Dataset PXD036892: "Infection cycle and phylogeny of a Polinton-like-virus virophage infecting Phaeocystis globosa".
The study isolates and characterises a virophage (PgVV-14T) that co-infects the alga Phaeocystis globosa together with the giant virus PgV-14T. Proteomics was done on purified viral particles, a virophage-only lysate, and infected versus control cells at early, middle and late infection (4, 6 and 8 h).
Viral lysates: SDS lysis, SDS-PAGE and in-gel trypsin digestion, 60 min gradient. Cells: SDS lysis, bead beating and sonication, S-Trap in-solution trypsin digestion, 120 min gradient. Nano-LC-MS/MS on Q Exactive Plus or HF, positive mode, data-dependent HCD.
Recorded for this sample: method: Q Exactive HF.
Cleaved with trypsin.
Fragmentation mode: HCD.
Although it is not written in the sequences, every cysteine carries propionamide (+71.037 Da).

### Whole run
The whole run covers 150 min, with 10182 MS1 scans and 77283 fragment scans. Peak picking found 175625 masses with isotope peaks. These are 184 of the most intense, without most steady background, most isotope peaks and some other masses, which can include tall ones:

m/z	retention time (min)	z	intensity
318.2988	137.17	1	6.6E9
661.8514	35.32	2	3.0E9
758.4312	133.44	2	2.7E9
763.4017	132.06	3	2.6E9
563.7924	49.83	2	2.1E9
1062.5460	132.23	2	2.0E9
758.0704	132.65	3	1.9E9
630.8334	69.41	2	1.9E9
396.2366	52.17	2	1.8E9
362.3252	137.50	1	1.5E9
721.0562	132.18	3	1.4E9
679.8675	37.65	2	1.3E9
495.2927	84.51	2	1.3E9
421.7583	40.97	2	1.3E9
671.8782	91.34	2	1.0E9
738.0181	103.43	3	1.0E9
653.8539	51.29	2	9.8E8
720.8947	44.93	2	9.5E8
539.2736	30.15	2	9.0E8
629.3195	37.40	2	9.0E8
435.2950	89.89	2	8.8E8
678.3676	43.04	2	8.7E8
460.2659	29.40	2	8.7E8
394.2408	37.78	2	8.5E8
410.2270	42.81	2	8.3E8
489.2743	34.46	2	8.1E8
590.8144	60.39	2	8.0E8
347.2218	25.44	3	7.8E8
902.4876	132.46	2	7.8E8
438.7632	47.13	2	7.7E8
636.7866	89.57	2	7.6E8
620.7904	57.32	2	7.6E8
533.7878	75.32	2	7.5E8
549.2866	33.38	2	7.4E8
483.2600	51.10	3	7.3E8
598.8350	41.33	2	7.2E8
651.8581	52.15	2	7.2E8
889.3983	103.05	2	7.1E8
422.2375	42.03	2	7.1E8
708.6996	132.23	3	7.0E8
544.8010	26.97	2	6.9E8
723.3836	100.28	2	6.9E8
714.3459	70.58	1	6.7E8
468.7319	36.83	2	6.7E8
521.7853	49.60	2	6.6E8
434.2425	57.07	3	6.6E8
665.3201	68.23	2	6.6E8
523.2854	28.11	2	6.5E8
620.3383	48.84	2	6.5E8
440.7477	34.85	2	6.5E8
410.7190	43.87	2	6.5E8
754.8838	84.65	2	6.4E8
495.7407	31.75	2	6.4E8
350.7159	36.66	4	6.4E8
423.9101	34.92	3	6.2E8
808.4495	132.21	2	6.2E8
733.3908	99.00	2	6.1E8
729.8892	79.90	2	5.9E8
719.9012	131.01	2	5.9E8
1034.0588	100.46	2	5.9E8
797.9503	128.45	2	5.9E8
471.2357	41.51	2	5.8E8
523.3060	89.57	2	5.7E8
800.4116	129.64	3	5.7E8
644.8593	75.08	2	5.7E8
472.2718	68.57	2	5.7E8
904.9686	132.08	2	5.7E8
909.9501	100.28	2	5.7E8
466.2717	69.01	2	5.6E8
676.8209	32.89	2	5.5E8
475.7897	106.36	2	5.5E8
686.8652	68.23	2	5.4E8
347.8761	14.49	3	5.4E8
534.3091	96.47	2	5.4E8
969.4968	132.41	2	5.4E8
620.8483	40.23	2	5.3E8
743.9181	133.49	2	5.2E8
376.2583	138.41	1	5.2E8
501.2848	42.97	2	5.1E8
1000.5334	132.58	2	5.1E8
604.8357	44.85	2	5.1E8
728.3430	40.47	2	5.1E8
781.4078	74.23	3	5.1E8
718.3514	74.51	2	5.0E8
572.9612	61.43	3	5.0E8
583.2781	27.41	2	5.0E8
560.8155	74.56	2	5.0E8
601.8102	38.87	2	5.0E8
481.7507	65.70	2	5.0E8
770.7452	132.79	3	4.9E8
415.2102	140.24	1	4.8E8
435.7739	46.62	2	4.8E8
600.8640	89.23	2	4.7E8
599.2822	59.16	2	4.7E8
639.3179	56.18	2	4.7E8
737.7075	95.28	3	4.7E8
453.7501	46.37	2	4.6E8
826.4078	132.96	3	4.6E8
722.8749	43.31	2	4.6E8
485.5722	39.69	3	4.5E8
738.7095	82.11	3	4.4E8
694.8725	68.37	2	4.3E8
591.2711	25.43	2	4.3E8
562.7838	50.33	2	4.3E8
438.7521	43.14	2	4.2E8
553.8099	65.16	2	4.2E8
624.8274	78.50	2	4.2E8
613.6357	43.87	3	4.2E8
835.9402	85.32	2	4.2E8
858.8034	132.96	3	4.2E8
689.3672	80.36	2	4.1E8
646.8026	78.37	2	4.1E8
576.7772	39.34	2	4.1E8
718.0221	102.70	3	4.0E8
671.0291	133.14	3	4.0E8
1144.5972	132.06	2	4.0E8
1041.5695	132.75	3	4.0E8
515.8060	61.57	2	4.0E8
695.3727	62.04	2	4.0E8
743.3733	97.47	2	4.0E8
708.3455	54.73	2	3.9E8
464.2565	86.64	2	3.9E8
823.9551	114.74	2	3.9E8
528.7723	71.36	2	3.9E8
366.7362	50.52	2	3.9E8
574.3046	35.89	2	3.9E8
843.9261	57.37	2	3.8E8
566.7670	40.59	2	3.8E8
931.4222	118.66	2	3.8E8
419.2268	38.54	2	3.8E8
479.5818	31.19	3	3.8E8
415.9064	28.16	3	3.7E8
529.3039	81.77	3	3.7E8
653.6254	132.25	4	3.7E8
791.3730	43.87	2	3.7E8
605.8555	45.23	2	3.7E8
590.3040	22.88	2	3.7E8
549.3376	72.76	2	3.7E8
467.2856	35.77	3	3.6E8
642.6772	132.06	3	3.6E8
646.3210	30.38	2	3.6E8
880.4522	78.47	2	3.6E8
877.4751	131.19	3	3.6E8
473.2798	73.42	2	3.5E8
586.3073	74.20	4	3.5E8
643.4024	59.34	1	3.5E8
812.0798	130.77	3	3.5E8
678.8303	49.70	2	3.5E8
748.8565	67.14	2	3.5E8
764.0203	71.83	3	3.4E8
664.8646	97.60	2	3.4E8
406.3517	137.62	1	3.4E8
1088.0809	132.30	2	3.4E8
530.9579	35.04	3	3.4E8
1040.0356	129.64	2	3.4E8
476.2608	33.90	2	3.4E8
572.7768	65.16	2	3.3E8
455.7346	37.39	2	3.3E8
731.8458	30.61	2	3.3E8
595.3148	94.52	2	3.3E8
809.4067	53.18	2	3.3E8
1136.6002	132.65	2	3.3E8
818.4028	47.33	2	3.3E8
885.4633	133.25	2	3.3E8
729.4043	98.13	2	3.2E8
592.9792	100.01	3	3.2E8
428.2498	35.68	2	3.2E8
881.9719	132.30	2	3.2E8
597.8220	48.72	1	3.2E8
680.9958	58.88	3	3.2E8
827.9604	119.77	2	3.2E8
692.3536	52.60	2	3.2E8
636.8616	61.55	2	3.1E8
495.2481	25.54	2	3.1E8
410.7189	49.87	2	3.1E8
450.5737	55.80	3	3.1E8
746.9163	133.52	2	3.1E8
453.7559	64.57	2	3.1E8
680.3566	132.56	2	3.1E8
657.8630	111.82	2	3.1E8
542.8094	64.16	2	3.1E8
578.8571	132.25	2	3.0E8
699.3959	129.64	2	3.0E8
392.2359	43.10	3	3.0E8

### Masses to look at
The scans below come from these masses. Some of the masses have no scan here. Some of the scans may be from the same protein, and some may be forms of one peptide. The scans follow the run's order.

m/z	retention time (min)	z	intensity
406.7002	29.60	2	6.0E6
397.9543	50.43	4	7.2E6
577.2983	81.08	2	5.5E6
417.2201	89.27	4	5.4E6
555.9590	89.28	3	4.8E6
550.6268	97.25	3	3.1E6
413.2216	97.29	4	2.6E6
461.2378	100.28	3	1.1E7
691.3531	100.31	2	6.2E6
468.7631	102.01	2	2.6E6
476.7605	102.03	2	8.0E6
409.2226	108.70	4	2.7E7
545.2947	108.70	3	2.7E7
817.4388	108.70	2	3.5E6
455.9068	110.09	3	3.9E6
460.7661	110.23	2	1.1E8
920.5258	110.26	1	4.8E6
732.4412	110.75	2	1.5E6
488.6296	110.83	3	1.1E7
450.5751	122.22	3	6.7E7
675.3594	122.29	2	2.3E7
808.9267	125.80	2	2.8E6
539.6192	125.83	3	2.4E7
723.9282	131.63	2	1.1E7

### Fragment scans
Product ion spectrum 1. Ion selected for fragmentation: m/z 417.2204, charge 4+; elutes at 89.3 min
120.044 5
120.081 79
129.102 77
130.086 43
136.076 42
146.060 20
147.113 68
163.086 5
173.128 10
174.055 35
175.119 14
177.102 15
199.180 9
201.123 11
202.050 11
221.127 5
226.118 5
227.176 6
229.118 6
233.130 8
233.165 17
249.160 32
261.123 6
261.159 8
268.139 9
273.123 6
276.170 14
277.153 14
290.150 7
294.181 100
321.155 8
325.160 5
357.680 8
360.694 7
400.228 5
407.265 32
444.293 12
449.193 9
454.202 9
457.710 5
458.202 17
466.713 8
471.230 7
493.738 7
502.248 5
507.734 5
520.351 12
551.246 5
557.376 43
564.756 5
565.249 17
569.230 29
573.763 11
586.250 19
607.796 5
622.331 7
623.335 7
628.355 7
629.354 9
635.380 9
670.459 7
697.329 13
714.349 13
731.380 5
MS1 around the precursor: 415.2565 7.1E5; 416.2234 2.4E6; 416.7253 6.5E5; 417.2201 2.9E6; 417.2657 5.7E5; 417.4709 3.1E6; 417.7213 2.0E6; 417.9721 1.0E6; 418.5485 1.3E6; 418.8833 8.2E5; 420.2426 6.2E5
Ions assigned:
* 120.08 = Imm-F
* 129.10 = y1-H2O+
* 130.09 = y1-NH3+
* 147.11 = y1+
* 163.09 = b3-NH3++
* 199.18 = int(LI-CO)
* 201.12 = int(DL-CO)
* 227.18 = int(LI)
* 229.12 = int(DL)
* 233.17 = int(IF-CO)
* 261.16 = int(IF)
* 268.14 = b2-NH3+
* 276.17 = y2-H2O+
* 277.15 = y2-NH3+
* 294.18 = y2+
* 325.16 = b3-NH3+
* 357.68 = b6++
* 407.27 = y3+
* 454.20 = b4-NH3+
* 457.71 = b7-H2O++
* 458.20 = b7-NH3++
* 466.71 = b7++
* 471.23 = b4+
* 507.73 = b8-NH3++
* 520.35 = y4+
* 564.76 = b9-H2O++
* 565.25 = b9-NH3++
* 569.23 = b5-NH3+
* 573.76 = b9++
* 586.25 = b5+
* 635.38 = y5+
* 697.33 = b6-NH3+
* 714.35 = b6+
Proposed peptide: QRGEDKW(diox)VDLIFK 0.90

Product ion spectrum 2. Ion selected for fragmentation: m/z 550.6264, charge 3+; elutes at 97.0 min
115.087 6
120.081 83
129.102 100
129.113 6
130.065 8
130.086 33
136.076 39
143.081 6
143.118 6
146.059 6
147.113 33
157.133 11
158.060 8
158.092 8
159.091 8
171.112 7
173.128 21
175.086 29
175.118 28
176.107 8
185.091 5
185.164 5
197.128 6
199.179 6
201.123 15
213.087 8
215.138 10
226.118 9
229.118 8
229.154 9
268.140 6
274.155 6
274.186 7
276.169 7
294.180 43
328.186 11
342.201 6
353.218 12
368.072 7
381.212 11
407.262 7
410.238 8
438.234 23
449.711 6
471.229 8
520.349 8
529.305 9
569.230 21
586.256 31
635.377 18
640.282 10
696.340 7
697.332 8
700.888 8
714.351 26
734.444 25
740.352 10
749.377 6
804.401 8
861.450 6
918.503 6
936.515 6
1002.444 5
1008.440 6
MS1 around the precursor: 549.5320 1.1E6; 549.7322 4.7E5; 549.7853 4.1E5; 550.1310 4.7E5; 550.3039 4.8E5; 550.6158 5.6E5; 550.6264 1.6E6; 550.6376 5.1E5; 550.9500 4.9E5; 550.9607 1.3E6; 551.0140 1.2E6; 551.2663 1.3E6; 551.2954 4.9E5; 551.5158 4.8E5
Against scan 1, the neutral mass is about 16.00 Da lighter. Recurring here: that scan's b4+, b5+, b6+, y1+, y2+, y3+, y4+ and y5+.
Ions assigned:
* 120.08 = Imm-F
* 129.10 = y1-H2O+
* 129.11 = Imm-R
* 130.09 = y1-NH3+
* 147.11 = y1+
* 159.09 = Imm-W
* 201.12 = int(DL-CO)
* 229.12 = int(DL)
* 268.14 = b2-NH3+
* 276.17 = y2-H2O+
* 294.18 = y2+
* 328.19 = int(VDL)
* 342.20 = int(DLI)
* 407.26 = y3+
* 449.71 = b7-H2O++
* 471.23 = b4+
* 520.35 = y4+
* 569.23 = b5-NH3+
* 586.26 = b5+
* 635.38 = y5+
* 696.34 = b6-H2O+
* 697.33 = b6-NH3+
* 714.35 = b6+
* 734.44 = y6+
* 918.50 = y7-H2O+
* 936.52 = y7+
Proposed peptide: QRGEDKW(ox)VDLIFK 0.90

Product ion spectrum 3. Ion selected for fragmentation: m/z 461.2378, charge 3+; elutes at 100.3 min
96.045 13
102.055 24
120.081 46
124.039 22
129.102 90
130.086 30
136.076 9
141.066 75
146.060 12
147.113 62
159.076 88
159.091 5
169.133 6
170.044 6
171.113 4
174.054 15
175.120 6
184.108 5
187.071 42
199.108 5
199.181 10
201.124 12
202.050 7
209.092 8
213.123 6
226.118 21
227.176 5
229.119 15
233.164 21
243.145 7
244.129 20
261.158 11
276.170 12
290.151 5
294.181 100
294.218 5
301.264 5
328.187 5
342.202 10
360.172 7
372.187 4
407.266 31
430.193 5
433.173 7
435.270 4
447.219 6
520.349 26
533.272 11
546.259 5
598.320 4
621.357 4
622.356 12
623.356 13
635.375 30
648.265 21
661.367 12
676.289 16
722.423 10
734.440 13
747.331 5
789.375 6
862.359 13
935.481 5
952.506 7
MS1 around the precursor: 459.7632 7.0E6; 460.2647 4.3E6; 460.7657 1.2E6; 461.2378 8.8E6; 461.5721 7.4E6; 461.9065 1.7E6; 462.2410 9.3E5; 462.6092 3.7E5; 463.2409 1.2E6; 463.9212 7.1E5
Compared with scan 1, this peptide measures about 284.16 Da lighter. The peaks in common include scan 1's y1+, y2+, y3+, y4+ and y5+. Moved by the same mass: that scan's b4+ to 187.07 (b2+ here), b6+ to 430.19 (b4+ here).
Ions assigned:
* 102.06 = Imm-E
* 120.08 = Imm-F
* 129.10 = y1-H2O+
* 130.09 = y1-NH3+
* 147.11 = y1+
* 159.08 = a2+
* 159.09 = Imm-W
* 187.07 = b2+
* 199.18 = int(LI-CO)
* 201.12 = int(DL-CO)
* 227.18 = int(LI)
* 229.12 = int(DL)
* 233.16 = int(IF-CO)
* 244.13 = int(DK)
* 261.16 = int(IF)
* 276.17 = y2-H2O+
* 294.18 = y2+
* 328.19 = int(VDL)
* 342.20 = int(DLI)
* 407.27 = y3+
* 430.19 = b4+
* 433.17 = int(W(diox)VD)
* 520.35 = y4+
* 546.26 = int(W(diox)VDL)
* 598.32 = y9++
* 635.38 = y5+
* 648.27 = b5+
* 734.44 = y6+
* 747.33 = b6+
* 862.36 = b7+
* 935.48 = y7-NH3+
* 952.51 = y7+
Proposed peptide: GEDKW(diox)VDLIFK 0.90

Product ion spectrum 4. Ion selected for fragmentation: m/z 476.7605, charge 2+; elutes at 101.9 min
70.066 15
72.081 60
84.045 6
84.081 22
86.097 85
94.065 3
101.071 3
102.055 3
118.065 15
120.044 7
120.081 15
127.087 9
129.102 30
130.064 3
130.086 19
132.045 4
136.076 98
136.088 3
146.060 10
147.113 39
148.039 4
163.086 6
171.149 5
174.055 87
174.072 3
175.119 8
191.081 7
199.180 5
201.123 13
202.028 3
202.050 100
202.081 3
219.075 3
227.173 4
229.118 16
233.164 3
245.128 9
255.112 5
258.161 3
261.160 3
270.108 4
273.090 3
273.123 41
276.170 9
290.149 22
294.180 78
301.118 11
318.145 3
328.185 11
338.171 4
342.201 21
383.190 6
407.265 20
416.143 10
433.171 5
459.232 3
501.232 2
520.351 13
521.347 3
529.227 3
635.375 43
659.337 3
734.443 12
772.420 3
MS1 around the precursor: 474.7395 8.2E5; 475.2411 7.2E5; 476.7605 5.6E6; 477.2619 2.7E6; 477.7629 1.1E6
Compared with scan 3, the neutral mass is about 429.19 Da lighter. Shared peaks include scan 3's y1+, y2+, y3+, y4+, y5+ and y6+. Shifted by that mass: scan 3's b6+ to 318.15 (b2+ here), b7+ to 433.17 (b3+ here).
Ions assigned:
* 72.08 = Imm-V
* 84.08 = Imm-K-NH3
* 86.10 = Imm-L/I
* 120.08 = Imm-F
* 129.10 = y1-H2O+
* 130.09 = y1-NH3+
* 147.11 = y1+
* 191.08 = a1+
* 276.17 = y2-H2O+
* 290.15 = a2+
* 294.18 = y2+
* 318.15 = b2+
* 328.19 = int(VDL)
* 342.20 = int(DLI)
* 407.27 = y3+
* 433.17 = b3+
* 520.35 = y4+
* 635.38 = y5+
* 659.34 = b5+
* 734.44 = y6+
Proposed peptide: W(diox)VDLIFK 0.90

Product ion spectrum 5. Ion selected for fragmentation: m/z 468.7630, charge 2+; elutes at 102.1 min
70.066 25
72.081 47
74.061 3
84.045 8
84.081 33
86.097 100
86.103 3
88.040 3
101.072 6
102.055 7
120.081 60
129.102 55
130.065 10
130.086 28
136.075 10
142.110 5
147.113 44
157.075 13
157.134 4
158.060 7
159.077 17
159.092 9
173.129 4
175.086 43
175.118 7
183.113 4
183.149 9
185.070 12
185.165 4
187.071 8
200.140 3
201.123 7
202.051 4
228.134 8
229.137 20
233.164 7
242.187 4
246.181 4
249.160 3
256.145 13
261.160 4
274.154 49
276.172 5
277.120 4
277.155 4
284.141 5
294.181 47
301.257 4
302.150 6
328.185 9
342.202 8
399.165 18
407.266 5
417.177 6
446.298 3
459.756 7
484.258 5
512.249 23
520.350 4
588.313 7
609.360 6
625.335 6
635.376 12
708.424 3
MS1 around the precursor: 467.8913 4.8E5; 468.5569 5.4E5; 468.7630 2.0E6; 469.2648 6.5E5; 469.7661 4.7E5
Against scan 2, the neutral mass is about 713.35 Da lighter. Shared peaks include scan 2's y1+, y2+, y3+, y4+ and y5+.
Ions assigned:
* 72.08 = Imm-V
* 84.08 = Imm-K-NH3
* 86.10 = Imm-L/I
* 88.04 = Imm-D
* 120.08 = Imm-F
* 129.10 = y1-H2O+
* 130.09 = y1-NH3+
* 147.11 = y1+
* 159.09 = Imm-W
* 175.09 = a1+
* 233.16 = int(IF-CO)
* 261.16 = int(IF)
* 274.15 = a2+
* 276.17 = y2-H2O+
* 277.16 = y2-NH3+
* 284.14 = b2-H2O+
* 294.18 = y2+
* 302.15 = b2+
* 328.19 = int(VDL)
* 342.20 = int(DLI)
* 399.17 = b3-H2O+
* 407.27 = y3+
* 417.18 = b3+
* 459.76 = parent-H2O++
* 512.25 = b4-H2O+
* 520.35 = y4+
* 625.34 = b5-H2O+
* 635.38 = y5+
Proposed peptide: W(ox)VDLIFK 0.75; else anything else 0.25

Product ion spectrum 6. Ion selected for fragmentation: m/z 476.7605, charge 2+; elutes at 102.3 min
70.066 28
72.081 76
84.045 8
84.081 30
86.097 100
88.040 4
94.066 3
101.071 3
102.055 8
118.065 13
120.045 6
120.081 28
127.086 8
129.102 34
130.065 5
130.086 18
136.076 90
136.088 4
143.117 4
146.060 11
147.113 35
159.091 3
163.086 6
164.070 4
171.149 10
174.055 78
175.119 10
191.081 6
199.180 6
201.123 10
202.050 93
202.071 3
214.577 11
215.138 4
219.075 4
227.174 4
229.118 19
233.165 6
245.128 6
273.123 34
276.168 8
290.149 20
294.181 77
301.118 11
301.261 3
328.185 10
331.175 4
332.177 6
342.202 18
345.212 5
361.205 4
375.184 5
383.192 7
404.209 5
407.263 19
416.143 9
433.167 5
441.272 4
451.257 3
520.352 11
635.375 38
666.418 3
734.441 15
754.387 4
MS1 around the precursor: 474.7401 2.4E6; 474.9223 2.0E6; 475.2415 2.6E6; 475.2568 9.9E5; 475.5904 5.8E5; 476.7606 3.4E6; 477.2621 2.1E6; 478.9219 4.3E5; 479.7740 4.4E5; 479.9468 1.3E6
Same precursor as scan 4 and at about the same time. Recurring here: scan 4's b3+, y1+, y2+, y3+, y4+, y5+ and y6+.
Ions assigned:
* 72.08 = Imm-V
* 84.08 = Imm-K-NH3
* 86.10 = Imm-L/I
* 88.04 = Imm-D
* 120.08 = Imm-F
* 129.10 = y1-H2O+
* 130.09 = y1-NH3+
* 147.11 = y1+
* 159.09 = Imm-W
* 191.08 = a1+
* 199.18 = int(LI-CO)
* 201.12 = int(DL-CO)
* 227.17 = int(LI)
* 229.12 = int(DL)
* 276.17 = y2-H2O+
* 290.15 = a2+
* 294.18 = y2+
* 328.19 = int(VDL)
* 342.20 = int(DLI)
* 407.26 = y3+
* 433.17 = b3+
* 441.27 = int(VDLI)
* 520.35 = y4+
* 635.38 = y5+
* 734.44 = y6+
Proposed peptide: W(diox)VDLIFK 0.90

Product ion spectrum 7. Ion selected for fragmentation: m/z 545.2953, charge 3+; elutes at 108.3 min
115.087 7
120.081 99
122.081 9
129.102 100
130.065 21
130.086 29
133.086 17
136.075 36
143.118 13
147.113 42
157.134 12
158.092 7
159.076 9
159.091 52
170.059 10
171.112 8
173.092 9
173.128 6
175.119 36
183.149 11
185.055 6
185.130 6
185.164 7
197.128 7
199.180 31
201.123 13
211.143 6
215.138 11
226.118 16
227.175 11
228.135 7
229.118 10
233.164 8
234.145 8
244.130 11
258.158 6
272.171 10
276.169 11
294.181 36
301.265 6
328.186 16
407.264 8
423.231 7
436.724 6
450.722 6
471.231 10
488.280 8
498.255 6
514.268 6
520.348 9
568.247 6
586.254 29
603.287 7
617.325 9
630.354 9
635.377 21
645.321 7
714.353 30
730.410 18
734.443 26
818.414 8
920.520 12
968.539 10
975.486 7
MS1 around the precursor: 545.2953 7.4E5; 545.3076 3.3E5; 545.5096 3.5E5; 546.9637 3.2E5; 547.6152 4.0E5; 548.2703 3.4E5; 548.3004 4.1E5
Relative to scan 2, the neutral mass is about 15.99 Da lighter. Recurring here: that scan's b5+, b6+, y1+, y2+, y3+, y4+, y5+ and y6+. Moved by the same mass: that scan's y7+ to 920.52.
Ions assigned:
* 120.08 = Imm-F
* 129.10 = y1-H2O+
* 130.09 = y1-NH3+
* 147.11 = y1+
* 159.09 = Imm-W
* 276.17 = y2-H2O+
* 294.18 = y2+
* 328.19 = int(VDL)
* 407.26 = y3+
* 450.72 = b7++
* 471.23 = b4+
* 514.27 = int(WVDL)
* 520.35 = y4+
* 568.25 = b5-H2O+
* 586.25 = b5+
* 635.38 = y5+
* 714.35 = b6+
* 734.44 = y6+
* 920.52 = y7+
Proposed peptide: QRGEDKWVDLIFK 0.99

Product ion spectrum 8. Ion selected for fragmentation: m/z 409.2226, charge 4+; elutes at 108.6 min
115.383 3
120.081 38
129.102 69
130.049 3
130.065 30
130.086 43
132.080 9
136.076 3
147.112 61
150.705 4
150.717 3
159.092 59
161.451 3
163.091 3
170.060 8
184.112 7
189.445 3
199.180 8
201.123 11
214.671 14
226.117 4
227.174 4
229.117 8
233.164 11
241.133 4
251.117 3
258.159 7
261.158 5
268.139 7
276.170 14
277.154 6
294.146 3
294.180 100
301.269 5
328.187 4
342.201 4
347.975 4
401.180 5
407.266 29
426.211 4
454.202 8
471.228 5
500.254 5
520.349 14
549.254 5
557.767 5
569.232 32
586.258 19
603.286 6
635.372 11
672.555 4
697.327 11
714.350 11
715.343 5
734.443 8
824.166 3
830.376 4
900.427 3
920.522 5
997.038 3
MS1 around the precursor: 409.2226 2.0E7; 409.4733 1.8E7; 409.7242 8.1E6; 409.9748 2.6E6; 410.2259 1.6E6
Same neutral mass as scan 7, at another charge and at about the same time. Shared peaks include that scan's b6+, y1+, y2+, y3+, y4+, y5+, y6+ and y7+.
Ions assigned:
* 120.08 = Imm-F
* 129.10 = y1-H2O+
* 130.09 = y1-NH3+
* 147.11 = y1+
* 159.09 = Imm-W
* 199.18 = int(LI-CO)
* 201.12 = int(DL-CO)
* 227.17 = int(LI)
* 229.12 = int(DL)
* 233.16 = int(IF-CO)
* 261.16 = int(IF)
* 268.14 = b2-NH3+
* 276.17 = y2-H2O+
* 277.15 = y2-NH3+
* 294.18 = y2+
* 328.19 = int(VDL)
* 342.20 = int(DLI)
* 401.18 = int(WVD)
* 407.27 = y3+
* 454.20 = b4-NH3+
* 471.23 = b4+
* 500.25 = b8++
* 520.35 = y4+
* 549.25 = b9-NH3++
* 557.77 = b9++
* 569.23 = b5-NH3+
* 586.26 = b5+
* 635.37 = y5+
* 697.33 = b6-NH3+
* 714.35 = b6+
* 734.44 = y6+
* 900.43 = b7+
* 920.52 = y7+
Proposed peptide: QRGEDKWVDLIFK 0.99

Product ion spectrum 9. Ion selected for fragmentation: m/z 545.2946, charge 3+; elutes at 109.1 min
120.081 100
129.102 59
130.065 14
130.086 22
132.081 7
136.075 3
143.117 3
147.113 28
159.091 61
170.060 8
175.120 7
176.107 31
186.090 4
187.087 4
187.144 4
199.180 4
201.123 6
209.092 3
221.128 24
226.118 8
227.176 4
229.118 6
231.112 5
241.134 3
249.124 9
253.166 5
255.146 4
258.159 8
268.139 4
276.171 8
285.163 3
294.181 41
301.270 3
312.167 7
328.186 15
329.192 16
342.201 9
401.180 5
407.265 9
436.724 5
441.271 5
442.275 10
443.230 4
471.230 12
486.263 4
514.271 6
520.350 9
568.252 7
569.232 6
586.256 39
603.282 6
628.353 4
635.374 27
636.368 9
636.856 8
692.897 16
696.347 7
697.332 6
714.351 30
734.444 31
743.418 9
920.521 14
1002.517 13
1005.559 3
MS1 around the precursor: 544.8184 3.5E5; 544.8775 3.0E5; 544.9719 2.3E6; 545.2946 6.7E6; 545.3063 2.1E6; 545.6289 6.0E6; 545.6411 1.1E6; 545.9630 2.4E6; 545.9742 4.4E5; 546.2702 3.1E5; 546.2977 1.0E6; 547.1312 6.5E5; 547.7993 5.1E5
Same neutral mass as scan 8, at another charge and at about the same time. Shared peaks include that scan's b6+, y1+, y2+, y3+, y4+, y5+, y6+ and y7+.
Ions assigned:
* 120.08 = Imm-F
* 129.10 = y1-H2O+
* 130.09 = y1-NH3+
* 147.11 = y1+
* 159.09 = Imm-W
* 199.18 = int(LI-CO)
* 201.12 = int(DL-CO)
* 227.18 = int(LI)
* 229.12 = int(DL)
* 268.14 = b2-NH3+
* 276.17 = y2-H2O+
* 285.16 = b2+
* 294.18 = y2+
* 328.19 = int(VDL)
* 342.20 = int(DLI)
* 401.18 = int(WVD)
* 407.27 = y3+
* 441.27 = int(VDLI)
* 471.23 = b4+
* 520.35 = y4+
* 568.25 = b5-H2O+
* 569.23 = b5-NH3+
* 586.26 = b5+
* 635.37 = y5+
* 696.35 = b6-H2O+
* 697.33 = b6-NH3+
* 714.35 = b6+
* 734.44 = y6+
* 920.52 = y7+
Proposed peptide: QRGEDKWVDLIFK 0.99
Likely also present: FTIIRPYNWIGPR (3+), giving y1+ 175.12, b2+ 249.12, y3+ 329.19, y4+ 442.28, y5+ 628.35, y8+ 1002.52

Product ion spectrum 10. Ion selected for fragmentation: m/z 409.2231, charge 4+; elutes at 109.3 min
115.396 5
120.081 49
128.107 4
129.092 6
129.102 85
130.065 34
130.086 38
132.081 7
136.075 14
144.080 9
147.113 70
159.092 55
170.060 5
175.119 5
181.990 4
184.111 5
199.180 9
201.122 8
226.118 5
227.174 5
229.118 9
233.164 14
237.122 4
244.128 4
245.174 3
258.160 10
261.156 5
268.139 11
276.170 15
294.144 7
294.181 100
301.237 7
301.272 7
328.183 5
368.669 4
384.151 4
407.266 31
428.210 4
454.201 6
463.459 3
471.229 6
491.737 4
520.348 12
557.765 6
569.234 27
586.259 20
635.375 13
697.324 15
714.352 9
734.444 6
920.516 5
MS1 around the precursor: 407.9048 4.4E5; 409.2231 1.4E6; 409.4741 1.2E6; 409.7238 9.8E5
Same neutral mass as scan 7, at another charge. Recurring here: scan 7's b6+, y1+, y2+, y3+, y4+, y5+, y6+ and y7+.
Ions assigned:
* 120.08 = Imm-F
* 129.10 = y1-H2O+
* 130.09 = y1-NH3+
* 147.11 = y1+
* 159.09 = Imm-W
* 199.18 = int(LI-CO)
* 201.12 = int(DL-CO)
* 227.17 = int(LI)
* 229.12 = int(DL)
* 244.13 = int(DK)
* 268.14 = b2-NH3+
* 276.17 = y2-H2O+
* 294.18 = y2+
* 407.27 = y3+
* 454.20 = b4-NH3+
* 471.23 = b4+
* 491.74 = b8-NH3++
* 520.35 = y4+
* 557.77 = b9++
* 569.23 = b5-NH3+
* 586.26 = b5+
* 635.38 = y5+
* 697.32 = b6-NH3+
* 714.35 = b6+
* 734.44 = y6+
* 920.52 = y7+
Proposed peptide: QRGEDKWVDLIFK 0.99

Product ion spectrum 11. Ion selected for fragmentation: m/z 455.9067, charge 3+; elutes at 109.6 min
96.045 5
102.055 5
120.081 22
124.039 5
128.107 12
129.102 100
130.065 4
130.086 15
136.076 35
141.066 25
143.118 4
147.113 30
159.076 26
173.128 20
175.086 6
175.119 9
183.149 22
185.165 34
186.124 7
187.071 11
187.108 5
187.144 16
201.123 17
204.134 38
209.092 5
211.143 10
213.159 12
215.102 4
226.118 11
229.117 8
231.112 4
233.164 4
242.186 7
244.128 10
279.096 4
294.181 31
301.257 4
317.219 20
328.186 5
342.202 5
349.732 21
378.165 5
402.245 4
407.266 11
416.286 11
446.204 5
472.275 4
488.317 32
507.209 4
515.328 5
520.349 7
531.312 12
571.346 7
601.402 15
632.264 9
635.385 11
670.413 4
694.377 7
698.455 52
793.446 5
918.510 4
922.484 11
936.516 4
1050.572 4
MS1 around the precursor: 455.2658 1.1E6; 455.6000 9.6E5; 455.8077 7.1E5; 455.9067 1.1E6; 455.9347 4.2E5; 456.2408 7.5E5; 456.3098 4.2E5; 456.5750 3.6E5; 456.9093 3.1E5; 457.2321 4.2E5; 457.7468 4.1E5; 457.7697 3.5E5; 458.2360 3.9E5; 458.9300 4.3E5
Against scan 2, this peptide measures about 284.16 Da lighter. The peaks in common include scan 2's y1+, y2+, y3+, y4+ and y7+. Moved by the same mass: that scan's b4+ to 187.07 (b2+ here).
Ions assigned:
* 102.06 = Imm-E
* 120.08 = Imm-F
* 129.10 = y1-H2O+
* 130.09 = y1-NH3+
* 147.11 = y1+
* 159.08 = a2+
* 187.07 = b2+
* 204.13 = y3++
* 294.18 = y2+
* 328.19 = int(VDL)
* 342.20 = int(DLI)
* 407.27 = y3+
* 446.20 = int(DKW(ox))
* 520.35 = y4+
* 632.26 = b5+
* 918.51 = y7-H2O+
* 936.52 = y7+
Proposed peptide: GEDKW(ox)VDLIFK 0.90

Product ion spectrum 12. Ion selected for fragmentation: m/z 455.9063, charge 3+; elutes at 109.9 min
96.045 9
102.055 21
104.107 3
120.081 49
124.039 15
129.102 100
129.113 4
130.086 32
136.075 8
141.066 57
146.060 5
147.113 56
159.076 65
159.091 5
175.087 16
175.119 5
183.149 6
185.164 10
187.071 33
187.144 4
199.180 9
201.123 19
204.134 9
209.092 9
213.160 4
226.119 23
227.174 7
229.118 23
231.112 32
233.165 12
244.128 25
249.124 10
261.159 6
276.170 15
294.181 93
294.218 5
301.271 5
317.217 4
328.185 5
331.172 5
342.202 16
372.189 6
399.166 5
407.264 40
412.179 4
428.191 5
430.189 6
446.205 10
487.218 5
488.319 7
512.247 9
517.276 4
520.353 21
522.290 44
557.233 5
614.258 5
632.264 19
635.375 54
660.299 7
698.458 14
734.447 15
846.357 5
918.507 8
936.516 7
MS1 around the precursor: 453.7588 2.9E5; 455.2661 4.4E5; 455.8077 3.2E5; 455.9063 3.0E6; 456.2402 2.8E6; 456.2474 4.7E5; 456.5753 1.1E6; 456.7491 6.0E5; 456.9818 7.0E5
The same precursor as scan 11 and at about the same time. Recurring here: that scan's b2+, b5+, y1+, y2+, y3+, y3++, y4+ and y7+.
Ions assigned:
* 102.06 = Imm-E
* 120.08 = Imm-F
* 129.10 = y1-H2O+
* 130.09 = y1-NH3+
* 147.11 = y1+
* 159.08 = a2+
* 159.09 = Imm-W
* 187.07 = b2+
* 199.18 = int(LI-CO)
* 201.12 = int(DL-CO)
* 204.13 = y3++
* 227.17 = int(LI)
* 229.12 = int(DL)
* 233.17 = int(IF-CO)
* 244.13 = int(DK)
* 261.16 = int(IF)
* 276.17 = y2-H2O+
* 294.18 = y2+
* 328.19 = int(VDL)
* 342.20 = int(DLI)
* 407.26 = y3+
* 412.18 = b4-H2O+
* 430.19 = b4+
* 446.21 = int(DKW(ox))
* 520.35 = y4+
* 614.26 = b5-H2O+
* 632.26 = b5+
* 635.38 = y5+
* 734.45 = y6+
* 846.36 = b7+
* 918.51 = y7-H2O+
* 936.52 = y7+
Proposed peptide: GEDKW(ox)VDLIFK 0.90

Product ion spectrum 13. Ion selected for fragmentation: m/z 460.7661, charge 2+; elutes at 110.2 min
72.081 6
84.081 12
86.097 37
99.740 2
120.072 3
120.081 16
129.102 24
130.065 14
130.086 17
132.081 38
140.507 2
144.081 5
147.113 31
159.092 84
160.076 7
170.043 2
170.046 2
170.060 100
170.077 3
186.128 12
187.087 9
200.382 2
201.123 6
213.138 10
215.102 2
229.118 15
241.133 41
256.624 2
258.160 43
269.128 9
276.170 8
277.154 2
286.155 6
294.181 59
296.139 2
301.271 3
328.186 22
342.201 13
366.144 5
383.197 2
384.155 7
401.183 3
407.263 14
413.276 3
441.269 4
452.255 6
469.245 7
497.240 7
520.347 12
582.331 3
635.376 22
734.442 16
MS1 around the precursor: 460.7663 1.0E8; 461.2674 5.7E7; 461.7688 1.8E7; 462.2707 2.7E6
Compared with scan 4, the neutral mass is about 31.99 Da lighter. The peaks in common include that scan's y1+, y2+, y3+, y4+, y5+ and y6+. Shifted by that mass: that scan's b2+ to 286.16, b3+ to 401.18.
Ions assigned:
* 72.08 = Imm-V
* 84.08 = Imm-K-NH3
* 86.10 = Imm-L/I
* 120.08 = Imm-F
* 129.10 = y1-H2O+
* 130.09 = y1-NH3+
* 147.11 = y1+
* 159.09 = Imm-W
* 201.12 = int(DL-CO)
* 215.10 = int(VD)
* 229.12 = int(DL)
* 258.16 = a2+
* 276.17 = y2-H2O+
* 277.15 = y2-NH3+
* 286.16 = b2+
* 294.18 = y2+
* 328.19 = int(VDL)
* 342.20 = int(DLI)
* 401.18 = b3+
* 407.26 = y3+
* 441.27 = int(VDLI)
* 452.26 = parent-NH3++
* 520.35 = y4+
* 635.38 = y5+
* 734.44 = y6+
Proposed peptide: WVDLIFK 0.99

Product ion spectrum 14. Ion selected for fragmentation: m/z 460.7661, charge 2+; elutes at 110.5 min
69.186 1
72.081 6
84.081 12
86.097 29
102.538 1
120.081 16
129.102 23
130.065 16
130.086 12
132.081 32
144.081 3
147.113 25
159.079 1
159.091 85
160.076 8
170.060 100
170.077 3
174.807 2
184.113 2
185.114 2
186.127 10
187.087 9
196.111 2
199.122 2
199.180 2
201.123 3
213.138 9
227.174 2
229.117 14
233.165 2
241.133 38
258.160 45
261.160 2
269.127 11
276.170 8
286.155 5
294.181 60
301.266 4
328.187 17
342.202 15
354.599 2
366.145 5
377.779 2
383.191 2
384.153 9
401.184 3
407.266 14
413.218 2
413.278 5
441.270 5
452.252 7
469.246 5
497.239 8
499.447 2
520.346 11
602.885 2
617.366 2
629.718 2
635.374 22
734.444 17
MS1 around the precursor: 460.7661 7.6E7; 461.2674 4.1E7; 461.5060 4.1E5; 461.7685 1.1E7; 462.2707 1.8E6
Same precursor as scan 13 and at about the same time. The peaks in common include scan 13's b2+, b3+, y1+, y2+, y3+, y4+, y5+ and y6+.
Ions assigned:
* 72.08 = Imm-V
* 84.08 = Imm-K-NH3
* 86.10 = Imm-L/I
* 120.08 = Imm-F
* 129.10 = y1-H2O+
* 130.09 = y1-NH3+
* 147.11 = y1+
* 159.09 = Imm-W
* 199.18 = int(LI-CO)
* 201.12 = int(DL-CO)
* 227.17 = int(LI)
* 229.12 = int(DL)
* 233.17 = int(IF-CO)
* 258.16 = a2+
* 261.16 = int(IF)
* 276.17 = y2-H2O+
* 286.16 = b2+
* 294.18 = y2+
* 328.19 = int(VDL)
* 342.20 = int(DLI)
* 401.18 = b3+
* 407.27 = y3+
* 441.27 = int(VDLI)
* 452.25 = parent-NH3++
* 520.35 = y4+
* 617.37 = y5-H2O+
* 635.37 = y5+
* 734.44 = y6+
Proposed peptide: WVDLIFK 0.99

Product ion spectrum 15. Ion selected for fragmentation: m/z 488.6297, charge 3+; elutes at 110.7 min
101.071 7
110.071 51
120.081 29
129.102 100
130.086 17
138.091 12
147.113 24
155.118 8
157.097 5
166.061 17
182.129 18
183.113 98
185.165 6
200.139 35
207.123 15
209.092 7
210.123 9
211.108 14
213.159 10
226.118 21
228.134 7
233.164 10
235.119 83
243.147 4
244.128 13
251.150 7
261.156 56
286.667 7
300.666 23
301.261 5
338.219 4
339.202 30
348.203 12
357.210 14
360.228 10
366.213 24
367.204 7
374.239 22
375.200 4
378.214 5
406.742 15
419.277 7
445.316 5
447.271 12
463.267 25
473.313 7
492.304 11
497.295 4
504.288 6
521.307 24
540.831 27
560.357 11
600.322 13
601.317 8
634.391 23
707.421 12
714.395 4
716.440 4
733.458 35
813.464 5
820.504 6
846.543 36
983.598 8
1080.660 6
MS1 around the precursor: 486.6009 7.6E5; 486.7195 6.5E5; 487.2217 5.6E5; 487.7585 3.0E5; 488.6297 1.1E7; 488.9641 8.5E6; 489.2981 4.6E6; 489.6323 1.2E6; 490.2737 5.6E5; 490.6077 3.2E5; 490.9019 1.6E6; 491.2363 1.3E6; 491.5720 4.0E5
Ions assigned:
* 101.07 = a1+
* 110.07 = Imm-H
* 120.08 = Imm-F
* 129.10 = y1-H2O+
* 130.09 = y1-NH3+
* 147.11 = y1+
* 157.10 = int(VG)
* 185.17 = int(LV-CO)
* 200.14 = a2+
* 207.12 = int(PH-CO)
* 210.12 = b2-H2O+
* 211.11 = b2-NH3+
* 213.16 = int(LV)
* 228.13 = b2+
* 235.12 = int(PH)
* 243.15 = y2-H2O+
* 244.13 = y2-NH3+
* 251.15 = int(HL)
* 261.16 = y2+
* 300.67 = b6-H2O++
* 348.20 = int(PHL)
* 357.21 = y3-NH3+
* 360.23 = int(VIF)
* 366.21 = b7++
* 374.24 = y3+
* 375.20 = int(FLN)
* 406.74 = b8-H2O++
* 447.27 = int(VPHL)
* 463.27 = b5-H2O+
* 473.31 = int(LVIF)
* 492.30 = y8++
* 521.31 = y4+
* 540.83 = y9++
* 560.36 = int(PHLVI)
* 600.32 = b6-H2O+
* 634.39 = y5+
* 707.42 = int(PHLVIF)
* 714.40 = b7-NH3+
* 716.44 = y6-NH3+
* 733.46 = y6+
* 813.46 = b8-NH3+
* 846.54 = y7+
* 983.60 = y8+
* 1080.66 = y9+
Proposed peptide: QVGVPHLVIFLNK 0.99

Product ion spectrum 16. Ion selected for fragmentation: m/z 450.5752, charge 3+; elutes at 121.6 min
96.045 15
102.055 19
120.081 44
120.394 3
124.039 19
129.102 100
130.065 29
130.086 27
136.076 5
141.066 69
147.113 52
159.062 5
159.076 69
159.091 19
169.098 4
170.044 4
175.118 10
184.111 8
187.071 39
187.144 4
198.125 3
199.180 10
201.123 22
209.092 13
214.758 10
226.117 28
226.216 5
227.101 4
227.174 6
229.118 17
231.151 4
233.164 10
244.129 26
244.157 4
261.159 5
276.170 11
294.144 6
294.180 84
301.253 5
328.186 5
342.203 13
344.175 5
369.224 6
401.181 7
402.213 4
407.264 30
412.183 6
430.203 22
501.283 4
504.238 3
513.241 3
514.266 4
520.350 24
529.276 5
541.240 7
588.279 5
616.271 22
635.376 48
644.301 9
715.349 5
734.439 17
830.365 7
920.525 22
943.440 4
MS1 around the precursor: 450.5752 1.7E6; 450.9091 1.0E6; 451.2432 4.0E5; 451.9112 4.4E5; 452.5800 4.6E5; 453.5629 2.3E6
Against scan 12, the neutral mass is about 15.99 Da lighter. Recurring here: scan 12's b2+, y1+, y2+, y3+, y4+, y5+ and y6+. Shifted by that mass: that scan's b5+ to 616.27, b7+ to 830.37, y7+ to 920.53.
Ions assigned:
* 102.06 = Imm-E
* 120.08 = Imm-F
* 129.10 = y1-H2O+
* 130.09 = y1-NH3+
* 147.11 = y1+
* 159.08 = a2+
* 159.09 = Imm-W
* 187.07 = b2+
* 199.18 = int(LI-CO)
* 201.12 = int(DL-CO)
* 227.17 = int(LI)
* 229.12 = int(DL)
* 233.16 = int(IF-CO)
* 244.13 = int(DK)
* 261.16 = int(IF)
* 276.17 = y2-H2O+
* 294.18 = y2+
* 328.19 = int(VDL)
* 342.20 = int(DLI)
* 401.18 = int(WVD)
* 407.26 = y3+
* 412.18 = b4-H2O+
* 514.27 = int(WVDL)
* 520.35 = y4+
* 529.28 = int(DKWV)
* 588.28 = a5+
* 616.27 = b5+
* 635.38 = y5+
* 715.35 = b6+
* 734.44 = y6+
* 830.37 = b7+
* 920.53 = y7+
* 943.44 = b8+
Proposed peptide: GEDKWVDLIFK 0.99

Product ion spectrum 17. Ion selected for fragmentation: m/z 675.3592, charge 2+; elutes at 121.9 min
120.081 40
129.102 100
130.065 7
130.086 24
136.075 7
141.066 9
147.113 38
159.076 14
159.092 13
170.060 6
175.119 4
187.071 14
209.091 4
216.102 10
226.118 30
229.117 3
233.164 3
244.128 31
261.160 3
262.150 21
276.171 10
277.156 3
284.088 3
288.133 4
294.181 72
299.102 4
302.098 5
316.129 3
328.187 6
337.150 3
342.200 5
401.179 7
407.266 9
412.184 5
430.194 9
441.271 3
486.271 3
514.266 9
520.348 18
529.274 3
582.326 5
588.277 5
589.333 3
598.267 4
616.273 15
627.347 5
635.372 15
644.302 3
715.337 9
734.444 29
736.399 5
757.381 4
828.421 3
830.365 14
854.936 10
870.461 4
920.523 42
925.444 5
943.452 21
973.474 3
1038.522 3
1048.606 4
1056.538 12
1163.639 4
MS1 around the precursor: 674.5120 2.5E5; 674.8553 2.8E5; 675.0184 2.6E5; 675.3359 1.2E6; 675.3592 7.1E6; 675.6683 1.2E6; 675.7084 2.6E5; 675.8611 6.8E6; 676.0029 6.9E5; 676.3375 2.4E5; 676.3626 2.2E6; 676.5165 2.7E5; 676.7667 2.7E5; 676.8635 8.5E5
The same neutral mass as scan 16, in a different charge state and at about the same time. Shared peaks include scan 16's b8+, y1+, y2+, y3+, y4+, y5+, y6+ and y7+.
Ions assigned:
* 120.08 = Imm-F
* 129.10 = y1-H2O+
* 130.09 = y1-NH3+
* 147.11 = y1+
* 159.08 = a2+
* 159.09 = Imm-W
* 187.07 = b2+
* 229.12 = int(DL)
* 233.16 = int(IF-CO)
* 244.13 = int(DK)
* 261.16 = int(IF)
* 276.17 = y2-H2O+
* 277.16 = y2-NH3+
* 284.09 = b3-H2O+
* 294.18 = y2+
* 302.10 = b3+
* 328.19 = int(VDL)
* 342.20 = int(DLI)
* 401.18 = int(WVD)
* 407.27 = y3+
* 412.18 = b4-H2O+
* 430.19 = b4+
* 441.27 = int(VDLI)
* 514.27 = int(WVDL)
* 520.35 = y4+
* 529.27 = int(DKWV)
* 582.33 = y9++
* 588.28 = a5+
* 598.27 = b5-H2O+
* 616.27 = b5+
* 635.37 = y5+
* 715.34 = b6+
* 734.44 = y6+
* 830.37 = b7+
* 920.52 = y7+
* 925.44 = b8-H2O+
* 943.45 = b8+
* 1038.52 = b9-H2O+
* 1048.61 = y8+
* 1056.54 = b9+
* 1163.64 = y9+
Proposed peptide: GEDKWVDLIFK 0.99

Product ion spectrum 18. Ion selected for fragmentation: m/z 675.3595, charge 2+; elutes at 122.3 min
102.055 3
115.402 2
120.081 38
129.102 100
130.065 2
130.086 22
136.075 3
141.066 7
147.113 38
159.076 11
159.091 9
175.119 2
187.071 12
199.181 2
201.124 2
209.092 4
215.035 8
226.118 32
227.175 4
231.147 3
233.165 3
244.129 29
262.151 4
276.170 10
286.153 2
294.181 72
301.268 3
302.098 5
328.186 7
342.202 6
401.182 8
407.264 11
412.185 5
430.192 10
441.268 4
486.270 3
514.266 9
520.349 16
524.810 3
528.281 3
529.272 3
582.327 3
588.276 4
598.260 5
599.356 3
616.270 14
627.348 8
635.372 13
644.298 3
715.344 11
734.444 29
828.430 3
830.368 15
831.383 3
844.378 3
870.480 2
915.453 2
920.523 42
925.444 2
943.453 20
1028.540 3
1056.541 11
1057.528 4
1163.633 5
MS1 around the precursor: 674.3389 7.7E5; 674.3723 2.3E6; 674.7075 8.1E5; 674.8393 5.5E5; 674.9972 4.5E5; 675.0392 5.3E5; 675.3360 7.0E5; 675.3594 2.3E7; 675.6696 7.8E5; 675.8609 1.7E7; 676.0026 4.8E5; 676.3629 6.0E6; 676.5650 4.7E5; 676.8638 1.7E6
Same precursor as scan 17 and at about the same time. The peaks in common include that scan's y2+, y3+, y4+, y5+, y6+, y7+, y9+ and y9++.
Ions assigned:
* 102.06 = Imm-E
* 120.08 = Imm-F
* 129.10 = y1-H2O+
* 130.09 = y1-NH3+
* 147.11 = y1+
* 159.08 = a2+
* 159.09 = Imm-W
* 187.07 = b2+
* 199.18 = int(LI-CO)
* 227.18 = int(LI)
* 244.13 = int(DK)
* 276.17 = y2-H2O+
* 286.15 = int(WV)
* 294.18 = y2+
* 302.10 = b3+
* 328.19 = int(VDL)
* 342.20 = int(DLI)
* 401.18 = int(WVD)
* 407.26 = y3+
* 412.19 = b4-H2O+
* 430.19 = b4+
* 441.27 = int(VDLI)
* 514.27 = int(WVDL)
* 520.35 = y4+
* 524.81 = y8++
* 582.33 = y9++
* 588.28 = a5+
* 598.26 = b5-H2O+
* 616.27 = b5+
* 635.37 = y5+
* 715.34 = b6+
* 734.44 = y6+
* 830.37 = b7+
* 915.45 = a8+
* 920.52 = y7+
* 925.44 = b8-H2O+
* 943.45 = b8+
* 1028.54 = a9+
* 1056.54 = b9+
* 1163.63 = y9+
Proposed peptide: GEDKWVDLIFK 0.99

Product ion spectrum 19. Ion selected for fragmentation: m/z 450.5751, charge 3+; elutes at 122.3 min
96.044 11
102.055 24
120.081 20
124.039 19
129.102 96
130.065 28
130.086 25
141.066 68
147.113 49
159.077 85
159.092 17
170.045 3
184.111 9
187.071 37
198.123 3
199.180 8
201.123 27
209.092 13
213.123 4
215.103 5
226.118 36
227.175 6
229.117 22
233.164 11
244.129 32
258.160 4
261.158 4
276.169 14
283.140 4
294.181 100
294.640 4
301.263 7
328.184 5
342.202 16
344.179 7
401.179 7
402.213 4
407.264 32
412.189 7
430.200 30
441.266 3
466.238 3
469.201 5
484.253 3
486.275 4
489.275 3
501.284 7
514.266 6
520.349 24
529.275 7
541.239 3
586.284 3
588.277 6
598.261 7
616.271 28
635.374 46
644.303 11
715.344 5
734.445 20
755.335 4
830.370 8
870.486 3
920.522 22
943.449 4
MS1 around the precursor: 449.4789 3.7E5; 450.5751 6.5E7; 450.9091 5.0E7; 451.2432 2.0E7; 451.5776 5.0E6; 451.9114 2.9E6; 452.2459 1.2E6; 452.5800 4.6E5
Same precursor as scan 16. The peaks in common include that scan's b8+, y1+, y2+, y3+, y4+, y5+, y6+ and y7+.
Ions assigned:
* 102.06 = Imm-E
* 120.08 = Imm-F
* 129.10 = y1-H2O+
* 130.09 = y1-NH3+
* 147.11 = y1+
* 159.08 = a2+
* 159.09 = Imm-W
* 187.07 = b2+
* 199.18 = int(LI-CO)
* 201.12 = int(DL-CO)
* 215.10 = int(VD)
* 227.18 = int(LI)
* 229.12 = int(DL)
* 233.16 = int(IF-CO)
* 244.13 = int(DK)
* 261.16 = int(IF)
* 276.17 = y2-H2O+
* 294.18 = y2+
* 328.18 = int(VDL)
* 342.20 = int(DLI)
* 401.18 = int(WVD)
* 407.26 = y3+
* 441.27 = int(VDLI)
* 514.27 = int(WVDL)
* 520.35 = y4+
* 529.28 = int(DKWV)
* 588.28 = a5+
* 598.26 = b5-H2O+
* 616.27 = b5+
* 635.37 = y5+
* 715.34 = b6+
* 734.45 = y6+
* 830.37 = b7+
* 920.52 = y7+
* 943.45 = b8+
Proposed peptide: GEDKWVDLIFK 0.99

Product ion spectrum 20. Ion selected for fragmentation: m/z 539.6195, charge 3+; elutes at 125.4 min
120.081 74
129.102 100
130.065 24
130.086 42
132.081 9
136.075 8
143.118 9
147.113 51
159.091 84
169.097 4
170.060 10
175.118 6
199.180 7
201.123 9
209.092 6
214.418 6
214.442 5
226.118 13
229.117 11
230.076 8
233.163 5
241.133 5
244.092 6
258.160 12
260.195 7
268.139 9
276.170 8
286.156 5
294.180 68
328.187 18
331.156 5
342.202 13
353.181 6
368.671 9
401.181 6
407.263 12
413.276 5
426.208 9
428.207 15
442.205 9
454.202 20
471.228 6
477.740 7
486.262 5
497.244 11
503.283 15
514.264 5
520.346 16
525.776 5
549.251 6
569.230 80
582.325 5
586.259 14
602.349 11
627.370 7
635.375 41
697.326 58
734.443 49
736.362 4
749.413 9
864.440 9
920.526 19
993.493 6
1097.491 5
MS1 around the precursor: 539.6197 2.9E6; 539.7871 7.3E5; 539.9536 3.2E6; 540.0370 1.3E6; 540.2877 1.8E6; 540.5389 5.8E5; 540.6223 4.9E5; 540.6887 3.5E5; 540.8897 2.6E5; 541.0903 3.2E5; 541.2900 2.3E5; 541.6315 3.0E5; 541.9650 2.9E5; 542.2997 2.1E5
Relative to scan 8, this peptide measures about 17.02 Da lighter. Recurring here: that scan's y1+, y2+, y3+, y4+, y5+, y6+ and y7+. Shifted by that mass, divided by the ion's charge: scan 8's b4+ to 454.20, b5+ to 569.23, b6+ to 697.33, b9++ to 549.25.
Ions assigned:
* 120.08 = Imm-F
* 129.10 = y1-H2O+
* 130.09 = y1-NH3+
* 147.11 = y1+
* 159.09 = Imm-W
* 201.12 = int(DL-CO)
* 229.12 = int(DL)
* 258.16 = int(WV-CO)
* 268.14 = b2+
* 276.17 = y2-H2O+
* 286.16 = int(WV)
* 294.18 = y2+
* 328.19 = int(VDL)
* 342.20 = int(DLI)
* 401.18 = int(WVD)
* 407.26 = y3+
* 426.21 = a4+
* 442.21 = b7++
* 454.20 = b4+
* 514.26 = int(WVDL)
* 520.35 = y4+
* 549.25 = b9++
* 569.23 = b5+
* 582.33 = y9++
* 635.38 = y5+
* 697.33 = b6+
* 734.44 = y6+
* 920.53 = y7+
* 1097.49 = b9+
Proposed peptide: (pyro)-QRGEDKWVDLIFK 0.99

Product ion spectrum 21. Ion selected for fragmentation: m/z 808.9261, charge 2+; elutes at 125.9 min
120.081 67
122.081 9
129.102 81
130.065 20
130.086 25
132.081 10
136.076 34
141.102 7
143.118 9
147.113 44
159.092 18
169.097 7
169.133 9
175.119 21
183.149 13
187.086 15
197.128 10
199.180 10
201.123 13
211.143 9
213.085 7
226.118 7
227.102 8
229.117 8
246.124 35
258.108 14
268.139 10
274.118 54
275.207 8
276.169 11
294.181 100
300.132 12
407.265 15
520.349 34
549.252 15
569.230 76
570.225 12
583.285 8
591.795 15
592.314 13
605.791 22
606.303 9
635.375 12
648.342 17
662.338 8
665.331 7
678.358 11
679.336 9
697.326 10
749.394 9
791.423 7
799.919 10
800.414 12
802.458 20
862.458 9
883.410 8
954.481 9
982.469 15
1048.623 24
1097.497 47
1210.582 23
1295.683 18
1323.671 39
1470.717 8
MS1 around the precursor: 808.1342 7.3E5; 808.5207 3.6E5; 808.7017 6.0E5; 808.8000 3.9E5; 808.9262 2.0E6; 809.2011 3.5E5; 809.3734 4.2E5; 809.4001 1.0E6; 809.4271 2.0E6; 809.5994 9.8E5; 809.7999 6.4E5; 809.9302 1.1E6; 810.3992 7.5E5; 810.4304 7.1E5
Same neutral mass as scan 20, at another charge and at about the same time. Shared peaks include that scan's b6+, b9+, b9++, y1+, y2+, y3+, y4+ and y5+.
Ions assigned:
* 120.08 = Imm-F
* 129.10 = y1-H2O+
* 130.09 = y1-NH3+
* 147.11 = y1+
* 159.09 = Imm-W
* 201.12 = int(DL-CO)
* 229.12 = int(DL)
* 268.14 = b2+
* 276.17 = y2-H2O+
* 294.18 = y2+
* 407.27 = y3+
* 520.35 = y4+
* 549.25 = b9++
* 569.23 = b5+
* 605.79 = b10++
* 635.38 = y5+
* 662.34 = b11++
* 697.33 = b6+
* 799.92 = parent-H2O++
* 800.41 = parent-NH3++
* 883.41 = b7+
* 954.48 = a8+
* 982.47 = b8+
* 1048.62 = y8+
* 1097.50 = b9+
* 1210.58 = b10+
* 1323.67 = b11+
Proposed peptide: (pyro)-QRGEDKWVDLIFK 0.99

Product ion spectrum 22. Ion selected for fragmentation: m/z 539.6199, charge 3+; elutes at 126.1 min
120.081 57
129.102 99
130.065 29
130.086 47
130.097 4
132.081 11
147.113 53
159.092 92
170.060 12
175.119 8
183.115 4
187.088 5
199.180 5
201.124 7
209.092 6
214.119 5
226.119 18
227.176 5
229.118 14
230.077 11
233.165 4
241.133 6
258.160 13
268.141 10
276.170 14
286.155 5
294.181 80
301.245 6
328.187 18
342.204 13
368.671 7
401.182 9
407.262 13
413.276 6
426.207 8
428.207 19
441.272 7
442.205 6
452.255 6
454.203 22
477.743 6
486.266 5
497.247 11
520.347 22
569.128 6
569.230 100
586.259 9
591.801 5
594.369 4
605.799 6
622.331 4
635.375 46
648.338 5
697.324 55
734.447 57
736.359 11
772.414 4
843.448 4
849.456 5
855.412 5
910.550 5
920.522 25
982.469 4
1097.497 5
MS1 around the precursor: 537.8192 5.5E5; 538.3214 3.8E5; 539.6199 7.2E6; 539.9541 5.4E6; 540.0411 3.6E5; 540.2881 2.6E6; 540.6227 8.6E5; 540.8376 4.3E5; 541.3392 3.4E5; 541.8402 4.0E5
The same neutral mass as scan 21, in a different charge state and at about the same time. Recurring here: scan 21's b8+, b9+, b10++, y1+, y2+, y3+, y4+ and y5+.
Ions assigned:
* 120.08 = Imm-F
* 129.10 = y1-H2O+
* 130.09 = y1-NH3+
* 147.11 = y1+
* 159.09 = Imm-W
* 199.18 = int(LI-CO)
* 201.12 = int(DL-CO)
* 227.18 = int(LI)
* 229.12 = int(DL)
* 258.16 = int(WV-CO)
* 268.14 = b2+
* 276.17 = y2-H2O+
* 286.16 = int(WV)
* 294.18 = y2+
* 328.19 = int(VDL)
* 342.20 = int(DLI)
* 401.18 = int(WVD)
* 407.26 = y3+
* 426.21 = a4+
* 441.27 = int(VDLI)
* 442.21 = b7++
* 452.26 = y7-NH3++
* 454.20 = b4+
* 520.35 = y4+
* 569.23 = b5+
* 605.80 = b10++
* 635.38 = y5+
* 697.32 = b6+
* 734.45 = y6+
* 920.52 = y7+
* 982.47 = b8+
* 1097.50 = b9+
Proposed peptide: (pyro)-QRGEDKWVDLIFK 0.99

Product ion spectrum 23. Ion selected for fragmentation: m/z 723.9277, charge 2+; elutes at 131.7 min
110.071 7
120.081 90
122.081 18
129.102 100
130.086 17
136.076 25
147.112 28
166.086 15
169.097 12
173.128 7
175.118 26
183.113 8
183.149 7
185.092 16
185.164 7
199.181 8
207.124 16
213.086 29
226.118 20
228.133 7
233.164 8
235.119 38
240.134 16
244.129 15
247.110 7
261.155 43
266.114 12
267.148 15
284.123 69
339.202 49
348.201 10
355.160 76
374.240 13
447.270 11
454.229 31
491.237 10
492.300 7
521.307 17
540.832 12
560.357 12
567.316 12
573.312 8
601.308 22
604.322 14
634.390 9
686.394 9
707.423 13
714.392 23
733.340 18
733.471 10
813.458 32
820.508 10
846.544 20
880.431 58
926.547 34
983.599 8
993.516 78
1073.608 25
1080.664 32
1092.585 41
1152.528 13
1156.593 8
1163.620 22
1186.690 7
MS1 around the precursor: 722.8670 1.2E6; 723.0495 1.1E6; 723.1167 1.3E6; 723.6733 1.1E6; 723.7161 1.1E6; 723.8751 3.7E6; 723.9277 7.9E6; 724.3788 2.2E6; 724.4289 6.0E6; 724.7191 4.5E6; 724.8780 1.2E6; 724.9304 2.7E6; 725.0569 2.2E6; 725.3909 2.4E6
Against scan 15, the neutral mass is about 17.03 Da lighter. The peaks in common include scan 15's y4+, y5+, y6+, y7+, y8+, y8++, y9+ and y9++.
Ions assigned:
* 110.07 = Imm-H
* 120.08 = Imm-F
* 129.10 = y1-H2O+
* 130.09 = y1-NH3+
* 147.11 = y1+
* 183.11 = a2+
* 240.13 = a3+
* 244.13 = y2-NH3+
* 261.16 = y2+
* 348.20 = int(PHL)
* 374.24 = y3+
* 447.27 = int(VPHL)
* 492.30 = y8++
* 521.31 = y4+
* 540.83 = y9++
* 560.36 = int(PHLVI)
* 573.31 = a6+
* 601.31 = b6+
* 634.39 = y5+
* 686.39 = a7+
* 707.42 = int(PHLVIF)
* 714.39 = b7+
* 733.47 = y6+
* 813.46 = b8+
* 846.54 = y7+
* 926.55 = b9+
* 983.60 = y8+
* 1073.61 = b10+
* 1080.66 = y9+
* 1186.69 = b11+
Proposed peptide: (pyro)-QVGVPHLVIFLNK 0.99
Likely also present: DPAAVLFEINMAR (2+), giving y1+ 175.12, b2+ 213.09, b3+ 284.12, b4+ 355.16, b5+ 454.23, y4+ 491.24, b6+ 567.32, y5+ 604.32, y7+ 880.43, y8+ 993.52, y9+ 1092.59, y10+ 1163.62

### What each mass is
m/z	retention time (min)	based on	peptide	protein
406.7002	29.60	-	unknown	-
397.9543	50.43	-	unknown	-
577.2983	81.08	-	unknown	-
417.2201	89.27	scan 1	QRGEDKW(diox)VDLIFK	tufA
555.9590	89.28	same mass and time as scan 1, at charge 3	QRGEDKW(diox)VDLIFK	tufA
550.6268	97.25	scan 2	QRGEDKW(ox)VDLIFK	tufA
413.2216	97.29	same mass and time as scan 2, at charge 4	QRGEDKW(ox)VDLIFK	tufA
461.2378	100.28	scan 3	GEDKW(diox)VDLIFK	tufA
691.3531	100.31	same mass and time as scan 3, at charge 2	GEDKW(diox)VDLIFK	tufA
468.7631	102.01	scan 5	W(ox)VDLIFK (uncertain)	tufA, if the peptide is right
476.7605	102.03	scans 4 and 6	W(diox)VDLIFK	tufA
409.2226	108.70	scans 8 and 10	QRGEDKWVDLIFK	tufA
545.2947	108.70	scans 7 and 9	QRGEDKWVDLIFK	tufA
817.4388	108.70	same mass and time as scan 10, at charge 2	QRGEDKWVDLIFK	tufA
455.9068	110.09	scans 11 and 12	GEDKW(ox)VDLIFK	tufA
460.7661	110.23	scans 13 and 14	WVDLIFK	tufA
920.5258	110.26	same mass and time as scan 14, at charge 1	WVDLIFK	tufA
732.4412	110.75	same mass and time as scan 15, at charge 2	QVGVPHLVIFLNK	tufA
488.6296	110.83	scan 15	QVGVPHLVIFLNK	tufA
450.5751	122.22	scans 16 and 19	GEDKWVDLIFK	tufA
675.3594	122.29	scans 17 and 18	GEDKWVDLIFK	tufA
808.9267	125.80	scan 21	(pyro)-QRGEDKWVDLIFK	tufA
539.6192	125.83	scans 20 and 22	(pyro)-QRGEDKWVDLIFK	tufA
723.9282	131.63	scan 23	(pyro)-QVGVPHLVIFLNK	tufA

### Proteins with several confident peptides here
- Scans 1, 2, 3, 4, 6, 7, 8, 9, 10, 11, 12, 13, 14, 15, 16, 17, 18, 19, 20, 21, 22 and 23: 4 peptides of Elongation factor Tu, chloroplastic (tufA, R9ZS77, Phaeocystis globosa). These scans cover residues 125-137 and 188-200 of its 408 residues. Scan 5 may belong here too.